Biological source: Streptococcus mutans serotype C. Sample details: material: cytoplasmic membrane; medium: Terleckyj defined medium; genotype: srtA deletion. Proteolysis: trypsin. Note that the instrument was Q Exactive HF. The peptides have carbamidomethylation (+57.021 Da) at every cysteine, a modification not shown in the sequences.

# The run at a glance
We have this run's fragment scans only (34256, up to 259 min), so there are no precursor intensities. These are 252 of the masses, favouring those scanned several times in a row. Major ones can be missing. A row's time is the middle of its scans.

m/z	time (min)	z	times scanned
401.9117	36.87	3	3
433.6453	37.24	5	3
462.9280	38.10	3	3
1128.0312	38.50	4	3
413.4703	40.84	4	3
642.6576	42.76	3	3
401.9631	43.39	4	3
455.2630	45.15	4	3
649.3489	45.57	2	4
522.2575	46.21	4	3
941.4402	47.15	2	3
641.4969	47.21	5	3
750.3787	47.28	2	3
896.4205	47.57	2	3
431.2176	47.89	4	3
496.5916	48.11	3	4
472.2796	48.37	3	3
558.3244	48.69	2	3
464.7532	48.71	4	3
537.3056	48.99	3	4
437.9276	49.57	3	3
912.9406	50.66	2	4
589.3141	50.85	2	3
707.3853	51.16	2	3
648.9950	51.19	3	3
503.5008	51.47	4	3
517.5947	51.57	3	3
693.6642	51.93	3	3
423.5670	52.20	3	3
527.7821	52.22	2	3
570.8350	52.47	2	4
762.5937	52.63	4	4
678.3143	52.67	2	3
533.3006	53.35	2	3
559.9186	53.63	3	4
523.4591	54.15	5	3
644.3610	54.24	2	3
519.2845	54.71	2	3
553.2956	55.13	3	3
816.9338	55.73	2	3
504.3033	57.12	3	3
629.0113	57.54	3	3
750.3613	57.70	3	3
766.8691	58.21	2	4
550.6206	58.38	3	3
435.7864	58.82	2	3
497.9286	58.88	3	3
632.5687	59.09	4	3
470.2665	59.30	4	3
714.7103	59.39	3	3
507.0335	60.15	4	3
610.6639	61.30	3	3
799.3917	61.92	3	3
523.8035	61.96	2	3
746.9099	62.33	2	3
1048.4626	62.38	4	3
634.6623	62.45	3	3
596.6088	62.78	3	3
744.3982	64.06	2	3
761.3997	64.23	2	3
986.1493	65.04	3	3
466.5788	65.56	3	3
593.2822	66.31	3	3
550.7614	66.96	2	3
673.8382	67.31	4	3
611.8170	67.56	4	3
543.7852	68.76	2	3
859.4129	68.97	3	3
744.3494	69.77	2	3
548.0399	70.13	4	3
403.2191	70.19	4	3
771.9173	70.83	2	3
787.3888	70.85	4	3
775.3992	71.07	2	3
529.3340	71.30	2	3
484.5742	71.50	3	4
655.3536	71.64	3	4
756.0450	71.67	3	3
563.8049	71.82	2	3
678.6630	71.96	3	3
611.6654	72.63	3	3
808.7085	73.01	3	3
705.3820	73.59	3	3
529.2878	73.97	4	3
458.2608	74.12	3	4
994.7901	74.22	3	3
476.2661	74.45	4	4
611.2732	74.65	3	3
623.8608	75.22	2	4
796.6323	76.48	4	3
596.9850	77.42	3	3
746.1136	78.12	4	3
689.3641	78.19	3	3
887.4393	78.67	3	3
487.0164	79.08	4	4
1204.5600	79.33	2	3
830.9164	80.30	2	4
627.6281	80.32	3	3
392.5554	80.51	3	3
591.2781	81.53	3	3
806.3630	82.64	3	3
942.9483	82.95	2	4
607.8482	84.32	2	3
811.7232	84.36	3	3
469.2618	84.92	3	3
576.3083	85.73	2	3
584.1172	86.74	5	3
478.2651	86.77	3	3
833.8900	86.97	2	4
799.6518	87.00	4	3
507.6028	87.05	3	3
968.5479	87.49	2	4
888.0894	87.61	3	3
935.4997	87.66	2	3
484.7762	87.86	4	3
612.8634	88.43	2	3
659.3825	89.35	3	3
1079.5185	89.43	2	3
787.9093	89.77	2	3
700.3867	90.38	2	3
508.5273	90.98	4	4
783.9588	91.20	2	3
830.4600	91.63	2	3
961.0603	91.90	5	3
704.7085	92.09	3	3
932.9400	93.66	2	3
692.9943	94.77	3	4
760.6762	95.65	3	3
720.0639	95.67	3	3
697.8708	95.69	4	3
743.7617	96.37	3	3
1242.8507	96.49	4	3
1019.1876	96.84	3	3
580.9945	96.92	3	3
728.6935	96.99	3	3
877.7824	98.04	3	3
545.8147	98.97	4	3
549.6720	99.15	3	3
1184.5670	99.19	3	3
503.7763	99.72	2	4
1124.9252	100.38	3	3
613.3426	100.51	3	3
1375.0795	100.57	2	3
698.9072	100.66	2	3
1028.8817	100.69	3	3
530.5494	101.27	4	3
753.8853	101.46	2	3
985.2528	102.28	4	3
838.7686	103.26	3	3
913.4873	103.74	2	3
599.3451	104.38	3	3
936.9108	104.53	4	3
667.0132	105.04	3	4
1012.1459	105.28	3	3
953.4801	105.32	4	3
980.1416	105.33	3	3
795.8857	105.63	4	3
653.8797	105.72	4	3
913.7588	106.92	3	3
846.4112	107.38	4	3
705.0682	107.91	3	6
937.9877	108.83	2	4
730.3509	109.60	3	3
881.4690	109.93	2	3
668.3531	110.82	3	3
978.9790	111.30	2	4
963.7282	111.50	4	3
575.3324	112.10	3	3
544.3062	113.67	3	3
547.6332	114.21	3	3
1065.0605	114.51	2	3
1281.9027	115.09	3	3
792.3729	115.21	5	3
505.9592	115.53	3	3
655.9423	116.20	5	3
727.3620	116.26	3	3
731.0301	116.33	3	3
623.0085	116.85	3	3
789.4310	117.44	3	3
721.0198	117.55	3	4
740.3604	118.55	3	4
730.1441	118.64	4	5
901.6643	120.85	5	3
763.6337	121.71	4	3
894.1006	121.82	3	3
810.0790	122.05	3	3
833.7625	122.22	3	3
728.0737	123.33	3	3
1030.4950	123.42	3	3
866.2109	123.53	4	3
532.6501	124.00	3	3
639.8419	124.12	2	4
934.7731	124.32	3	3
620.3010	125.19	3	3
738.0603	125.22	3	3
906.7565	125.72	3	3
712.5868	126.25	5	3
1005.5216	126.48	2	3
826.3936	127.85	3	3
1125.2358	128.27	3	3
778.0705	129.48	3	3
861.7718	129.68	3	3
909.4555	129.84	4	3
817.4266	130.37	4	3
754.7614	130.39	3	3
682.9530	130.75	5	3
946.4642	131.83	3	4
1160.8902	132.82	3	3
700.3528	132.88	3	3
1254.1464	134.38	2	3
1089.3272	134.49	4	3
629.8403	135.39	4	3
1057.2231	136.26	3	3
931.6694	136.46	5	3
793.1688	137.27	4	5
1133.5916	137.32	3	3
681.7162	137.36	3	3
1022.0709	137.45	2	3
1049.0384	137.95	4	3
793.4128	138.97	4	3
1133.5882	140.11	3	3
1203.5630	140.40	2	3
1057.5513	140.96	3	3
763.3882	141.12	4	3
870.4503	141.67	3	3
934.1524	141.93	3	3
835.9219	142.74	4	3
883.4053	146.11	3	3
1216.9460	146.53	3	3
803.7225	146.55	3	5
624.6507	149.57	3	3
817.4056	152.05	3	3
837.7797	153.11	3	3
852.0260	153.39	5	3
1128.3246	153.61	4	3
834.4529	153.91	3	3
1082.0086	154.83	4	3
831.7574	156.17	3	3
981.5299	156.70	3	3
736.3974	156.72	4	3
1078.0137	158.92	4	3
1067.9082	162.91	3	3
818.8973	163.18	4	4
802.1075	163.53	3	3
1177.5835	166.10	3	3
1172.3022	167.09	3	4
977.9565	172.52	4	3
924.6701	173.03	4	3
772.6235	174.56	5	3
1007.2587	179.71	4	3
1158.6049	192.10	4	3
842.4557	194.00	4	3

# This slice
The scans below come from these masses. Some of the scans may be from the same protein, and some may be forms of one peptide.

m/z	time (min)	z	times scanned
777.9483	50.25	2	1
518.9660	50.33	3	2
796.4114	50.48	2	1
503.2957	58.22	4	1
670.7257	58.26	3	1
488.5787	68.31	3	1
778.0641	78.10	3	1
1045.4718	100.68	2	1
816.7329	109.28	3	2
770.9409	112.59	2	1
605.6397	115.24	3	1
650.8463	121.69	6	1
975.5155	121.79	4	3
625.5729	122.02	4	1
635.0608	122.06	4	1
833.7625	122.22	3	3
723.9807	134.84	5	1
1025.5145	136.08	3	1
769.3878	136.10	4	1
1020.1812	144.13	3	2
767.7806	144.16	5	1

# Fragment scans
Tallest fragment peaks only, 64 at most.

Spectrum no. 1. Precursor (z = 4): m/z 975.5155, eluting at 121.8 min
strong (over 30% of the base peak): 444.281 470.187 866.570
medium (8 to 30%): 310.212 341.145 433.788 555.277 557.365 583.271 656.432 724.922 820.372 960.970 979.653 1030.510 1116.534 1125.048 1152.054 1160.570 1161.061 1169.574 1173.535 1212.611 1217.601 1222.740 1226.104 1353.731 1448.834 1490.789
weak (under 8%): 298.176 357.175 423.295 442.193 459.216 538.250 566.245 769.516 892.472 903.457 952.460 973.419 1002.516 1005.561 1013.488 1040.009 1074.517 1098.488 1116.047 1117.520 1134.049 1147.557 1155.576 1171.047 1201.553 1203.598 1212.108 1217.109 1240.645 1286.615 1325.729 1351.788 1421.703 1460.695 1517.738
Putative IDs: {"QRYWGEPIPIIHWEDGTSTALPENELPLVLPVTK": "firm"}
Peak assignments: {"444.281": "y4", "557.365": "y5", "656.432": "y6", "769.516": "y7", "866.570": "y8", "433.788": "y8++", "979.653": "y9", "1222.740": "y11", "1351.788": "y12", "1448.834": "y13", "724.922": "y13++", "820.372": "b6", "459.216": "b7++", "1030.510": "b8", "1240.645": "b10", "1353.731": "b11", "1490.789": "b12", "903.457": "b14++", "960.970": "b15++", "1040.009": "b17++", "1134.049": "b19++", "1169.574": "b20++", "1226.104": "b21++", "1460.695": "b25++", "1013.488": "b8-NH3", "555.277": "b9-H2O++", "952.460": "b15-NH3++", "1074.517": "b18-H2O++", "1125.048": "b19-H2O++", "1161.061": "b20-NH3++", "1217.109": "b21-H2O++", "1217.601": "b21-NH3++", "1002.516": "a8", "1325.729": "a11", "298.176": "int(PVT)", "310.212": "int(PLV)", "341.145": "int(PEN)", "357.175": "int(NEL)", "423.295": "int(LPLV)", "470.187": "int(PENE)", "583.271": "int(PENEL)"}

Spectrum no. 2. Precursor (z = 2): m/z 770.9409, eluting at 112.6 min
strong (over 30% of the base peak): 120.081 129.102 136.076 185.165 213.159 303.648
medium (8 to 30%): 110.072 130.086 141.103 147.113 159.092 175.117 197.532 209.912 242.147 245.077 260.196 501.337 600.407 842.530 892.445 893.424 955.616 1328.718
Putative IDs: {"LVEDEIEIVLQIK": "good"}
Peak assignments: {"147.113": "y1", "260.196": "y2", "501.337": "y4", "600.407": "y5", "842.530": "y7", "955.616": "y8", "1328.718": "y11", "213.159": "b2", "129.102": "y1-H2O", "130.086": "y1-NH3", "185.165": "a2", "245.077": "int(ED)"}

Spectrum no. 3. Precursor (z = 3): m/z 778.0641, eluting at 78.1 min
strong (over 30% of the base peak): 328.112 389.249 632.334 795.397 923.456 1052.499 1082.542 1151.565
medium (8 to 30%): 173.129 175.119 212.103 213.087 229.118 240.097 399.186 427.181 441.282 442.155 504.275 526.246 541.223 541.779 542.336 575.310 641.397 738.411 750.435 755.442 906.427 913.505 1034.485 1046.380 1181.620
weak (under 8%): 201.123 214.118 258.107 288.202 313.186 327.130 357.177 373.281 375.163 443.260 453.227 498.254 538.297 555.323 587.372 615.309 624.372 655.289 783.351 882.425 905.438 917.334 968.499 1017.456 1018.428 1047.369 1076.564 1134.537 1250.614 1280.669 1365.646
Putative IDs: {"SLKNVVNPDDVVEQYGADTLR": "firm"}
Peak assignments: {"175.119": "y1", "288.202": "y2", "389.249": "y3", "504.275": "y4", "575.310": "y5", "632.334": "y6", "795.397": "y7", "923.456": "y8", "1052.499": "y9", "1151.565": "y10", "1365.646": "y12", "201.123": "b2", "443.260": "b4", "641.397": "b6", "755.442": "b7", "1082.542": "b10", "541.779": "b10++", "1181.620": "b11", "1280.669": "b12", "615.309": "y6-NH3", "905.438": "y8-H2O", "906.427": "y8-NH3", "453.227": "y8-H2O++", "1034.485": "y9-H2O", "1134.537": "y10-NH3", "624.372": "b6-NH3", "738.411": "b7-NH3", "173.129": "a2", "212.103": "int(NP)", "213.087": "int(PD)", "214.118": "int(NV)", "229.118": "int(VE)", "240.097": "int(EQ-H2O)", "258.107": "int(EQ)", "313.186": "int(NVV)", "327.130": "int(NPD)", "328.112": "int(PDD)", "357.177": "int(VEQ)", "427.181": "int(PDDV)", "441.282": "int(KNVV)", "442.155": "int(NPDD)", "526.246": "int(PDDVV)", "655.289": "int(PDDVVE)"}

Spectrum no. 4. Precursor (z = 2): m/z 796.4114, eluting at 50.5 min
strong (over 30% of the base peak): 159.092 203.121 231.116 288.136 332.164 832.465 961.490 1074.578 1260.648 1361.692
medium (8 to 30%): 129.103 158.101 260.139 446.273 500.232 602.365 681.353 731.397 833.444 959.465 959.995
Putative IDs: {"MVTWLETEGVGNKK": "firm"}
Peak assignments: {"446.273": "y4", "602.365": "y6", "731.397": "y7", "832.465": "y8", "961.490": "y9", "1074.578": "y10", "1260.648": "y11", "1361.692": "y12", "681.353": "y12++", "231.116": "b2", "332.164": "b3", "129.103": "y1-H2O", "500.232": "b4-H2O", "203.121": "a2", "260.139": "int(TW-CO)", "288.136": "int(TW)", "159.092": "immonium W"}

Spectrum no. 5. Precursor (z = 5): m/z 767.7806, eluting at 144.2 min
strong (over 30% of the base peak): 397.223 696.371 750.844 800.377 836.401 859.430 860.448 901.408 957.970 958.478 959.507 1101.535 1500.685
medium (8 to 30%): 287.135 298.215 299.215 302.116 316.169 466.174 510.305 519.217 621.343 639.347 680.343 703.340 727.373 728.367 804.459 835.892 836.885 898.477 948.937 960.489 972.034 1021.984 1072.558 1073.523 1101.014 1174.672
Putative IDs: {"EIPIWIADYVLASYGTGAIMAVPAHDERDWEFAK": "good"}
Peak assignments: {"680.343": "y5", "1500.685": "y12", "750.844": "y12++", "800.377": "y13++", "835.892": "y14++", "901.408": "y15++", "957.970": "y16++", "1021.984": "y18++", "1101.014": "y20++", "639.347": "b5", "1101.535": "b9", "948.937": "y16-H2O++", "621.343": "b5-H2O", "287.135": "int(GTGA)", "316.169": "int(AIM)", "397.223": "int(PIW)", "510.305": "int(IPIW)", "696.371": "int(PIWIAD)", "958.478": "y16++ isotope"}

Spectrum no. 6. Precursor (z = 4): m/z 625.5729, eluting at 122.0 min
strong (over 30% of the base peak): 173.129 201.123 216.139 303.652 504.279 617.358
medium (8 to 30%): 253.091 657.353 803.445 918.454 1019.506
Putative IDs: {"DIKPSGTGESPLANLTDWLEVTR": "tentative"}
Peak assignments: {"504.279": "y4", "617.358": "y5", "803.445": "y6", "918.454": "y7", "1019.506": "y8", "201.123": "a2"}

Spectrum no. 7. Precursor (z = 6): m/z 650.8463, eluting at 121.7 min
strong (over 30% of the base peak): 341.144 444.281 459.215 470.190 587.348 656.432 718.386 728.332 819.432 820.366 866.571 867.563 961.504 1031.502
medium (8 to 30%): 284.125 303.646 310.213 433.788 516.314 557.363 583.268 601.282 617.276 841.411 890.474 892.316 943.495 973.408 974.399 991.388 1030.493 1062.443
Putative IDs: {"QRYWGEPIPIIHWEDGTSTALPENELPLVLPVTK as its M+1 isotope": "tentative"}
Peak assignments: {"444.281": "y4", "557.363": "y5", "656.432": "y6", "866.571": "y8", "433.788": "y8++", "820.366": "b6", "459.215": "b7++", "617.276": "b4-NH3", "1031.502": "b17-NH3++", "284.125": "int(GEP)", "310.213": "int(PLV)", "341.144": "int(PEN)", "470.190": "int(PENE)", "583.268": "int(PENEL)"}

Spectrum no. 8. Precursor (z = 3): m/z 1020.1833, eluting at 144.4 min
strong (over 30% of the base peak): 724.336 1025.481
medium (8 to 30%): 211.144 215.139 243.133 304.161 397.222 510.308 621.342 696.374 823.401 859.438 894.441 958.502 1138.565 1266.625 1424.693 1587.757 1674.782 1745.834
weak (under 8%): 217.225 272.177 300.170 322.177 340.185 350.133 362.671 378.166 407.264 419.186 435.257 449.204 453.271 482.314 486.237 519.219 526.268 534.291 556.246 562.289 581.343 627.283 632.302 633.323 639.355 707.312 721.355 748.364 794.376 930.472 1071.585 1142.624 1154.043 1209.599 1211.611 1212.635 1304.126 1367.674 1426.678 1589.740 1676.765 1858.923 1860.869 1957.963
Compared with scan 5, this peptide measures about 776.34 Da lighter. Shared peaks include that scan's b5. Shifted by that mass, divided by the ion's charge: scan 5's y12 to 724.336 (y6 here), y12++ to 362.671 (y6++ here).
Putative IDs: {"EIPIWIADYVLASYGTGAIMAVPAHDER": "firm"}
Peak assignments: {"304.161": "y2", "419.186": "y3", "556.246": "y4", "627.283": "y5", "724.336": "y6", "362.671": "y6++", "823.401": "y7", "894.441": "y8", "1025.481": "y9", "1138.565": "y10", "1209.599": "y11", "1266.625": "y12", "1367.674": "y13", "1424.693": "y14", "1587.757": "y15", "794.376": "y15++", "1674.782": "y16", "1745.834": "y17", "1858.923": "y18", "1957.963": "y19", "1154.043": "y22++", "243.133": "b2", "340.185": "b3", "453.271": "b4", "639.355": "b5", "707.312": "y6-NH3", "322.177": "b3-H2O", "435.257": "b4-H2O", "621.342": "b5-H2O", "215.139": "a2", "211.144": "int(IP)", "272.177": "int(IW-CO)", "300.170": "int(IW)", "350.133": "int(ADY)", "378.166": "int(DYV)", "397.222": "int(PIW)", "449.204": "int(ADYV)", "486.237": "int(WIAD)", "510.308": "int(IPIW)", "581.343": "int(PIWIA)", "696.374": "int(PIWIAD)"}

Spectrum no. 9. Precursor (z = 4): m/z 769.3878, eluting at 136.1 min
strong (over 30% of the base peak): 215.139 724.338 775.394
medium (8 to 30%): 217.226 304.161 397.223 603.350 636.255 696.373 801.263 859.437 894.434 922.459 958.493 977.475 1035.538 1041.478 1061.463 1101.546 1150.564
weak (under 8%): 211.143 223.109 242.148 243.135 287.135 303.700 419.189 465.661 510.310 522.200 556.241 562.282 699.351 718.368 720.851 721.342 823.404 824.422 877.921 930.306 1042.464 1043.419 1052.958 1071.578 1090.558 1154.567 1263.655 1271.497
Compared with scan 8, the neutral mass is about 15.99 Da heavier. Recurring here: that scan's b2, y2, y3, y4, y6, y7 and y8. Moved by the same mass: that scan's y9 to 1041.478, y10 to 1154.567.
Putative IDs: {"EIPIWIADYVLASYGTGAIM[Oxidation]AVPAHDER": "good"}
Peak assignments: {"304.161": "y2", "419.189": "y3", "556.241": "y4", "724.338": "y6", "823.404": "y7", "894.434": "y8", "1041.478": "y9", "1154.567": "y10", "720.851": "y14++", "243.135": "b2", "1101.546": "b9", "287.135": "y2-NH3", "977.475": "y9-CH4SO", "1090.558": "y10-CH4SO", "215.139": "a2", "242.148": "int(GAI)", "397.223": "int(PIW)", "510.310": "int(IPIW)", "696.373": "int(PIWIAD)"}

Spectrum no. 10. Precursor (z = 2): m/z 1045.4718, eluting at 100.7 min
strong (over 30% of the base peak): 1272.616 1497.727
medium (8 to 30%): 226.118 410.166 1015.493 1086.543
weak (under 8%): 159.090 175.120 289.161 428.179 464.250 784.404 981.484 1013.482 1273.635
Putative IDs: {"ETNTM[Oxidation]PQWAGSSWYFLR": "good"}
Peak assignments: {"175.120": "y1", "784.404": "y5", "1015.493": "y8", "1086.543": "y9", "1272.616": "y10", "1497.727": "y12", "428.179": "b4-H2O", "1013.482": "parent-CH4SO++", "226.118": "int(PQ)", "159.090": "immonium W"}

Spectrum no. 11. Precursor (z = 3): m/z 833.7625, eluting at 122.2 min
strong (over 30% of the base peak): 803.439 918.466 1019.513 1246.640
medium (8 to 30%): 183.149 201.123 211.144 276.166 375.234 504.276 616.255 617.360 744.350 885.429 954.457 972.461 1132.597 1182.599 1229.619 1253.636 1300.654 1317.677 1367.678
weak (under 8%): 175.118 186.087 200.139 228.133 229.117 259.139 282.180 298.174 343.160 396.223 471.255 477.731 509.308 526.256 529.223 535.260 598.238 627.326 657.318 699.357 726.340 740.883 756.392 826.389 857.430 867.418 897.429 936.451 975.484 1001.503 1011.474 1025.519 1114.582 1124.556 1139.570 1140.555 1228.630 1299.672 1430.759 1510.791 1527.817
Putative IDs: {"DIKPSGTGESPLANLTDWLEVTR": "firm"}
Peak assignments: {"175.118": "y1", "276.166": "y2", "375.234": "y3", "504.276": "y4", "617.360": "y5", "803.439": "y6", "918.466": "y7", "1019.513": "y8", "1132.597": "y9", "1246.640": "y10", "1317.677": "y11", "1430.759": "y12", "1527.817": "y13", "229.117": "b2", "756.392": "b8", "885.429": "b9", "972.461": "b10", "535.260": "b11++", "1182.599": "b12", "1253.636": "b13", "627.326": "b13++", "1367.678": "b14", "740.883": "b15++", "259.139": "y2-NH3", "1001.503": "y8-H2O", "1114.582": "y9-H2O", "1228.630": "y10-H2O", "1229.619": "y10-NH3", "1299.672": "y11-H2O", "1300.654": "y11-NH3", "1510.791": "y13-NH3", "867.418": "b9-H2O", "954.457": "b10-H2O", "477.731": "b10-H2O++", "526.256": "b11-H2O++", "201.123": "a2", "857.430": "a9", "183.149": "int(PL-CO)", "186.087": "int(AN)", "200.139": "int(NL-CO)", "211.144": "int(PL)", "228.133": "int(NL)", "282.180": "int(PLA)", "298.174": "int(SPL)", "343.160": "int(PSGT)", "396.223": "int(PLAN)", "509.308": "int(PLANL)", "529.223": "int(PSGTGE)"}

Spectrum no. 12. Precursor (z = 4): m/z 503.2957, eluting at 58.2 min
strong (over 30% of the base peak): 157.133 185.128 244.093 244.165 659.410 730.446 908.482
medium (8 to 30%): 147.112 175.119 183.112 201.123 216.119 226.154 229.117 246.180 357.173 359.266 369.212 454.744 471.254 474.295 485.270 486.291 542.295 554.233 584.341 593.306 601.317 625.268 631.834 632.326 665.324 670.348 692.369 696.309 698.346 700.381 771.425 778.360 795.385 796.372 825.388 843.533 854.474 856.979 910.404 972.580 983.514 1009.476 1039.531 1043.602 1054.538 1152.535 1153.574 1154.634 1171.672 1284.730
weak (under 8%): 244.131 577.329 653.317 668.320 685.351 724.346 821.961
Putative IDs: {"IALANDKIQAEIAGKDIVK": "firm"}
Peak assignments: {"147.112": "y1", "246.180": "y2", "359.266": "y3", "474.295": "y4", "659.410": "y6", "730.446": "y7", "843.533": "y8", "972.580": "y9", "1043.602": "y10", "1171.672": "y11", "1284.730": "y12", "856.979": "y16++", "185.128": "b2", "1154.634": "y11-NH3", "577.329": "y11-H2O++", "157.133": "a2", "471.254": "int(NDKI)", "485.270": "int(DKIQ)"}

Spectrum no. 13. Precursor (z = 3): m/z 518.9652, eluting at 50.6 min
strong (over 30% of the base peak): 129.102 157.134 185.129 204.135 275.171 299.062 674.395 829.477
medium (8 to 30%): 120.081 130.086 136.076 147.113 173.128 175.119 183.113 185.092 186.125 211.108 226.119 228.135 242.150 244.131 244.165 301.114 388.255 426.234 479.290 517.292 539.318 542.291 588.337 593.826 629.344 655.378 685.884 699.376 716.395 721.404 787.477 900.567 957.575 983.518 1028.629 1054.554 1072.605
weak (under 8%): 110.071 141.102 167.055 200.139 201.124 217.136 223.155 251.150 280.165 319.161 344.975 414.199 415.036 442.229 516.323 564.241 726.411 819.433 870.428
Relative to scan 12, the neutral mass is about 455.28 Da lighter. Shared peaks include scan 12's b2 and y1. Shifted by that mass: scan 12's y6 to 204.135 (y2 here), y7 to 275.171 (y3 here), y8 to 388.255 (y4 here), y10 to 588.337 (y6 here), y11 to 716.395 (y7 here).
Putative IDs: {"IALANDKIQAEIAGK": "firm"}
Peak assignments: {"147.113": "y1", "204.135": "y2", "275.171": "y3", "388.255": "y4", "588.337": "y6", "716.395": "y7", "829.477": "y8", "957.575": "y9", "479.290": "y9++", "1072.605": "y10", "593.826": "y11++", "629.344": "y12++", "685.884": "y13++", "721.404": "y14++", "185.129": "b2", "726.411": "b7", "129.102": "y1-H2O", "130.086": "y1-NH3", "186.125": "y2-H2O", "157.134": "a2", "242.150": "int(IQ)", "244.131": "int(DK)", "301.114": "int(AND)", "414.199": "int(LAND)", "442.229": "int(IQAE)"}

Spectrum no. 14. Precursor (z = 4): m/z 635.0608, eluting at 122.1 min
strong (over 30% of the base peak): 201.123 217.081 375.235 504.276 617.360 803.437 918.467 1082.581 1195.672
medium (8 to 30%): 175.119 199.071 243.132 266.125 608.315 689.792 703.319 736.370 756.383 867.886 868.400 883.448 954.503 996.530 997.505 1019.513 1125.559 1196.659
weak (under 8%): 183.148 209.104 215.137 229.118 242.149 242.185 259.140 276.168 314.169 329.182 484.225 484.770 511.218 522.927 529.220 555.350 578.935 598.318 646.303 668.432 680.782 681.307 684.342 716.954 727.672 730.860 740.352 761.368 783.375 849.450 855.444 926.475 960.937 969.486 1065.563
Relative to scan 11, the neutral mass is about 37.95 Da heavier. The peaks in common include scan 11's y1, y2, y3, y4, y5, y6, y7 and y8. Moved by the same mass, divided by the ion's charge: scan 11's b13++ to 646.303.
Putative IDs: {"DIKPSGTGESPLANLTDWLEVTR + a calcium ion in place of two protons (+37.947 Da) (site open)": "good"}
Peak assignments: {"175.119": "y1", "276.168": "y2", "375.235": "y3", "504.276": "y4", "617.360": "y5", "803.437": "y6", "918.467": "y7", "1019.513": "y8", "229.118": "b2", "598.318": "b6", "756.383": "b8", "646.303": "b13++", "703.319": "b14++", "867.886": "b17++", "960.937": "b18++", "259.140": "y2-NH3", "201.123": "a2", "199.071": "int(TD-H2O)", "215.137": "int(LT)", "217.081": "int(TD)", "242.185": "int(IK)", "243.132": "int(LE)", "329.182": "int(NLT)"}

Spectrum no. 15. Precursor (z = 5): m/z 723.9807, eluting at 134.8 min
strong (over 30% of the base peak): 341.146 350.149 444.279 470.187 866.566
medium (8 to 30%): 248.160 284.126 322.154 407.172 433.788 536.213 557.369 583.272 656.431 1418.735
Putative IDs: {"YWGEPIPIIHWEDGTSTALPENELPLVLPVTK as its M+1 isotope": "fair", "YWGEPIPIIHWEDGTSTALPEN[Deamidated]ELPLVLPVTK": "speculative"}
A deamidated peptide is hard to tell from a heavier isotope of the unmodified one.
Peak assignments under the best match: {"248.160": "y2", "444.279": "y4", "557.369": "y5", "656.431": "y6", "866.566": "y8", "433.788": "y8++", "350.149": "b2", "407.172": "b3", "536.213": "b4", "322.154": "a2", "341.146": "int(PEN)", "470.187": "int(PENE)", "583.272": "int(PENEL)"}

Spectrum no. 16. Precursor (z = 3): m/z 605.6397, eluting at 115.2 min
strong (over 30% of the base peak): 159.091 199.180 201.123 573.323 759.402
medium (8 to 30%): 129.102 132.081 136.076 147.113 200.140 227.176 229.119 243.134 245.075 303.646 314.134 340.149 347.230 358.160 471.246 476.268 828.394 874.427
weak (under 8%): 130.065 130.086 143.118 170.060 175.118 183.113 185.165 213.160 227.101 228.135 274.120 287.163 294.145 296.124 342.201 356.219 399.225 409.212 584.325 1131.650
Putative IDs: {"LLEDLEDLDWPESIK": "firm"}
Peak assignments: {"147.113": "y1", "347.230": "y3", "476.268": "y4", "573.323": "y5", "287.163": "y5++", "759.402": "y6", "874.427": "y7", "227.176": "b2", "356.219": "b3", "471.246": "b4", "584.325": "b5", "828.394": "b7", "129.102": "y1-H2O", "130.086": "y1-NH3", "199.180": "a2", "183.113": "int(SI-H2O)", "201.123": "int(SI)", "227.101": "int(PE)", "229.119": "int(DL)", "243.134": "int(LE)", "245.075": "int(ED)", "296.124": "int(PES-H2O)", "314.134": "int(PES)", "340.149": "int(LED-H2O)", "358.160": "int(LED)", "159.091": "immonium W"}

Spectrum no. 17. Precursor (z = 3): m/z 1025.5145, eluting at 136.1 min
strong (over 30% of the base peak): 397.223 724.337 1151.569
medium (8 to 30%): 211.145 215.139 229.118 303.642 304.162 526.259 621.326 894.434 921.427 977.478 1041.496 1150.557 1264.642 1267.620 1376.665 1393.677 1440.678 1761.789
Same neutral mass as scan 9, at another charge and at about the same time. Shared peaks include scan 9's y2, y6, y8 and y9.
Putative IDs: {"EIPIWIADYVLASYGTGAIM[Oxidation]AVPAHDER": "tentative"}
Peak assignments: {"304.162": "y2", "724.337": "y6", "894.434": "y8", "1041.496": "y9", "1440.678": "y14", "1761.789": "y17", "977.478": "y9-CH4SO", "215.139": "a2", "211.145": "int(IP)", "397.223": "int(PIW)"}

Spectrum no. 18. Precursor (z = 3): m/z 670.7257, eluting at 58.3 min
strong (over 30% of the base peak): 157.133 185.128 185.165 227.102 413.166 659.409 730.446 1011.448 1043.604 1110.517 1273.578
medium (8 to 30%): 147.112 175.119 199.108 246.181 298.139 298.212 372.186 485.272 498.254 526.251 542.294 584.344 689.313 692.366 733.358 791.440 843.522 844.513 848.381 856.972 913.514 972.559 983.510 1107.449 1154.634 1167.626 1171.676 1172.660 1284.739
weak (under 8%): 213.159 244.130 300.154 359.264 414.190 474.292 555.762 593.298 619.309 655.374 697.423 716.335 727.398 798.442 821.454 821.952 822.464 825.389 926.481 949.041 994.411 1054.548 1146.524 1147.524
The same neutral mass as scan 12, in a different charge state and at about the same time. Shared peaks include that scan's y6, y7, y8, y9, y10, y11, y12 and y16++.
Putative IDs: {"IALANDKIQAEIAGKDIVK": "firm"}
Peak assignments: {"147.112": "y1", "246.181": "y2", "359.264": "y3", "474.292": "y4", "659.409": "y6", "730.446": "y7", "843.522": "y8", "972.559": "y9", "1043.604": "y10", "1171.676": "y11", "1284.739": "y12", "821.454": "y15++", "856.972": "y16++", "913.514": "y17++", "949.041": "y18++", "185.128": "b2", "298.212": "b3", "1167.626": "b11", "1154.634": "y11-NH3", "822.464": "b8-NH3", "157.133": "a2", "244.130": "int(DK)", "372.186": "int(AGKD)", "485.272": "int(DKIQ)", "821.952": "y15++ isotope"}
Apparently also in the isolation window: VLPEADIYVYDNNSKDR, charge 3, m/z 671.00; its peaks: y1 175.119, b2 213.159, y6 733.358, y7 848.381, y8 1011.448, y9 1110.517, y10 1273.578

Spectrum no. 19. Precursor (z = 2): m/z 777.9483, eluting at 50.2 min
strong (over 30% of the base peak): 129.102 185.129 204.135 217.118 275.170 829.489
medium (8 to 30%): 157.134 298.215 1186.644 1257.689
The same neutral mass as scan 13, in a different charge state and at about the same time. Recurring here: scan 13's b2, y2, y3 and y8.
Putative IDs: {"IALANDKIQAEIAGK": "good"}
Peak assignments: {"204.135": "y2", "275.170": "y3", "829.489": "y8", "1186.644": "y11", "1257.689": "y12", "185.129": "b2", "298.215": "b3", "129.102": "y1-H2O", "157.134": "a2"}

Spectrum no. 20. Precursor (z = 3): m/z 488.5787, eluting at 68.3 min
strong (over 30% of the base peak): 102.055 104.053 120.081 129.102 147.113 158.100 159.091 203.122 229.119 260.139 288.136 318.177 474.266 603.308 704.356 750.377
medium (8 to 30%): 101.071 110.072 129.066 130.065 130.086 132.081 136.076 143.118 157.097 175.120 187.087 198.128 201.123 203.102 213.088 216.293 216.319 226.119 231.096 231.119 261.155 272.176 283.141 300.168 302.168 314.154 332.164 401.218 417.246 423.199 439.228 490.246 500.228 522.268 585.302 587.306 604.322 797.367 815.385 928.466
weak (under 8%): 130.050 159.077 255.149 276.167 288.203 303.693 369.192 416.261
Compared with scan 4, the neutral mass is about 128.09 Da lighter. The peaks in common include that scan's b2 and b3. Moved by the same mass: scan 4's y4 to 318.177 (y3 here), y6 to 474.266 (y5 here), y7 to 603.308 (y6 here), y8 to 704.356 (y7 here).
Putative IDs: {"MVTWLETEGVGNK": "firm"}
Peak assignments: {"147.113": "y1", "261.155": "y2", "318.177": "y3", "417.246": "y4", "474.266": "y5", "603.308": "y6", "704.356": "y7", "231.119": "b2", "332.164": "b3", "129.102": "y1-H2O", "130.086": "y1-NH3", "300.168": "y3-H2O", "585.302": "y6-H2O", "815.385": "y8-H2O", "928.466": "y9-H2O", "314.154": "b3-H2O", "500.228": "b4-H2O", "203.122": "a2", "157.097": "int(GV)", "201.123": "int(VT)", "203.102": "int(ET-CO)", "213.088": "int(ET-H2O)", "231.096": "int(ET)", "260.139": "int(TW-CO)", "288.136": "int(TW)", "401.218": "int(TWL)", "102.055": "immonium E", "104.053": "immonium M", "159.091": "immonium W"}

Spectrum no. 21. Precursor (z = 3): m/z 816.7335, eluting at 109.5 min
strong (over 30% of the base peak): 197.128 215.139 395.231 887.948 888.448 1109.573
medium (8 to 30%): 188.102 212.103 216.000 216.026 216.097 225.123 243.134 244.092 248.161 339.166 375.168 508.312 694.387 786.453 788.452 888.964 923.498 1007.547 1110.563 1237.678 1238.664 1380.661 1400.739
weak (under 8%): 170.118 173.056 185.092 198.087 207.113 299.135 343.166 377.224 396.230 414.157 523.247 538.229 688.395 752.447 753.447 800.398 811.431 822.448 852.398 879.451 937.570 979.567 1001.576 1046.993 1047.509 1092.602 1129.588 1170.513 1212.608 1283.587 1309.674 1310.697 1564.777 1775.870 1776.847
Putative IDs: {"EINTTDPNYYKWTQWIFTK": "firm"}
Peak assignments: {"248.161": "y2", "395.231": "y3", "508.312": "y4", "694.387": "y5", "822.448": "y6", "923.498": "y7", "1109.573": "y8", "1237.678": "y9", "1400.739": "y10", "887.948": "y13++", "243.134": "b2", "377.224": "y3-H2O", "879.451": "y13-NH3++", "225.123": "b2-H2O", "339.166": "b3-H2O", "215.139": "a2", "188.102": "int(NT-CO)", "198.087": "int(NT-H2O)", "212.103": "int(PN)", "216.097": "int(NT)", "375.168": "int(PNY)", "538.229": "int(PNYY)", "852.398": "int(PNYYKW)", "888.448": "y13++ isotope"}

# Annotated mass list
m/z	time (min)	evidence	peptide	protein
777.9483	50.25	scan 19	IALANDKIQAEIAGK	a variant or close relative of leuS
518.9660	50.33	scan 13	IALANDKIQAEIAGK	a variant or close relative of leuS
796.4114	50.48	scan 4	MVTWLETEGVGNKK	leuS
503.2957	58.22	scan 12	IALANDKIQAEIAGKDIVK	a variant or close relative of leuS
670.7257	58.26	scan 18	IALANDKIQAEIAGKDIVK	a variant or close relative of leuS
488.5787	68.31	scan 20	MVTWLETEGVGNK	leuS
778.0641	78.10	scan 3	SLKNVVNPDDVVEQYGADTLR	leuS
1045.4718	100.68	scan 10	ETNTM[Oxidation]PQWAGSSWYFLR	leuS
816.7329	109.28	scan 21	EINTTDPNYYKWTQWIFTK	leuS
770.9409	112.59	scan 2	LVEDEIEIVLQIK	leuS
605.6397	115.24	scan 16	LLEDLEDLDWPESIK	leuS
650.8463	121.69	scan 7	QRYWGEPIPIIHWEDGTSTALPENELPLVLPVTK as its M+1 isotope (uncertain)	leuS, if the peptide is right
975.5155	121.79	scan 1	QRYWGEPIPIIHWEDGTSTALPENELPLVLPVTK	leuS
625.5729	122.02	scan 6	DIKPSGTGESPLANLTDWLEVTR (uncertain)	leuS, if the peptide is right
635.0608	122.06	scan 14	DIKPSGTGESPLANLTDWLEVTR plus a calcium ion in place of two protons (+37.947 Da), site not determined	leuS
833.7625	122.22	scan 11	DIKPSGTGESPLANLTDWLEVTR	leuS
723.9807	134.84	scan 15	YWGEPIPIIHWEDGTSTALPENELPLVLPVTK as its M+1 isotope (uncertain)	leuS
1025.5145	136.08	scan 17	EIPIWIADYVLASYGTGAIM[Oxidation]AVPAHDER (uncertain)	leuS, if the peptide is right
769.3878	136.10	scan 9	EIPIWIADYVLASYGTGAIM[Oxidation]AVPAHDER	leuS
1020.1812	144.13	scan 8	EIPIWIADYVLASYGTGAIMAVPAHDER	leuS
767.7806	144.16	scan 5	EIPIWIADYVLASYGTGAIMAVPAHDERDWEFAK	leuS

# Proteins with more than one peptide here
- Scans 1, 2, 3, 4, 5, 8, 9, 10, 11, 12, 13, 14, 15, 16, 18, 19, 20 and 21: 14 peptides of Leucine--tRNA ligase (leuS, Q8DS85) or of its close relatives. Scans 6, 7 and 17 may belong here too.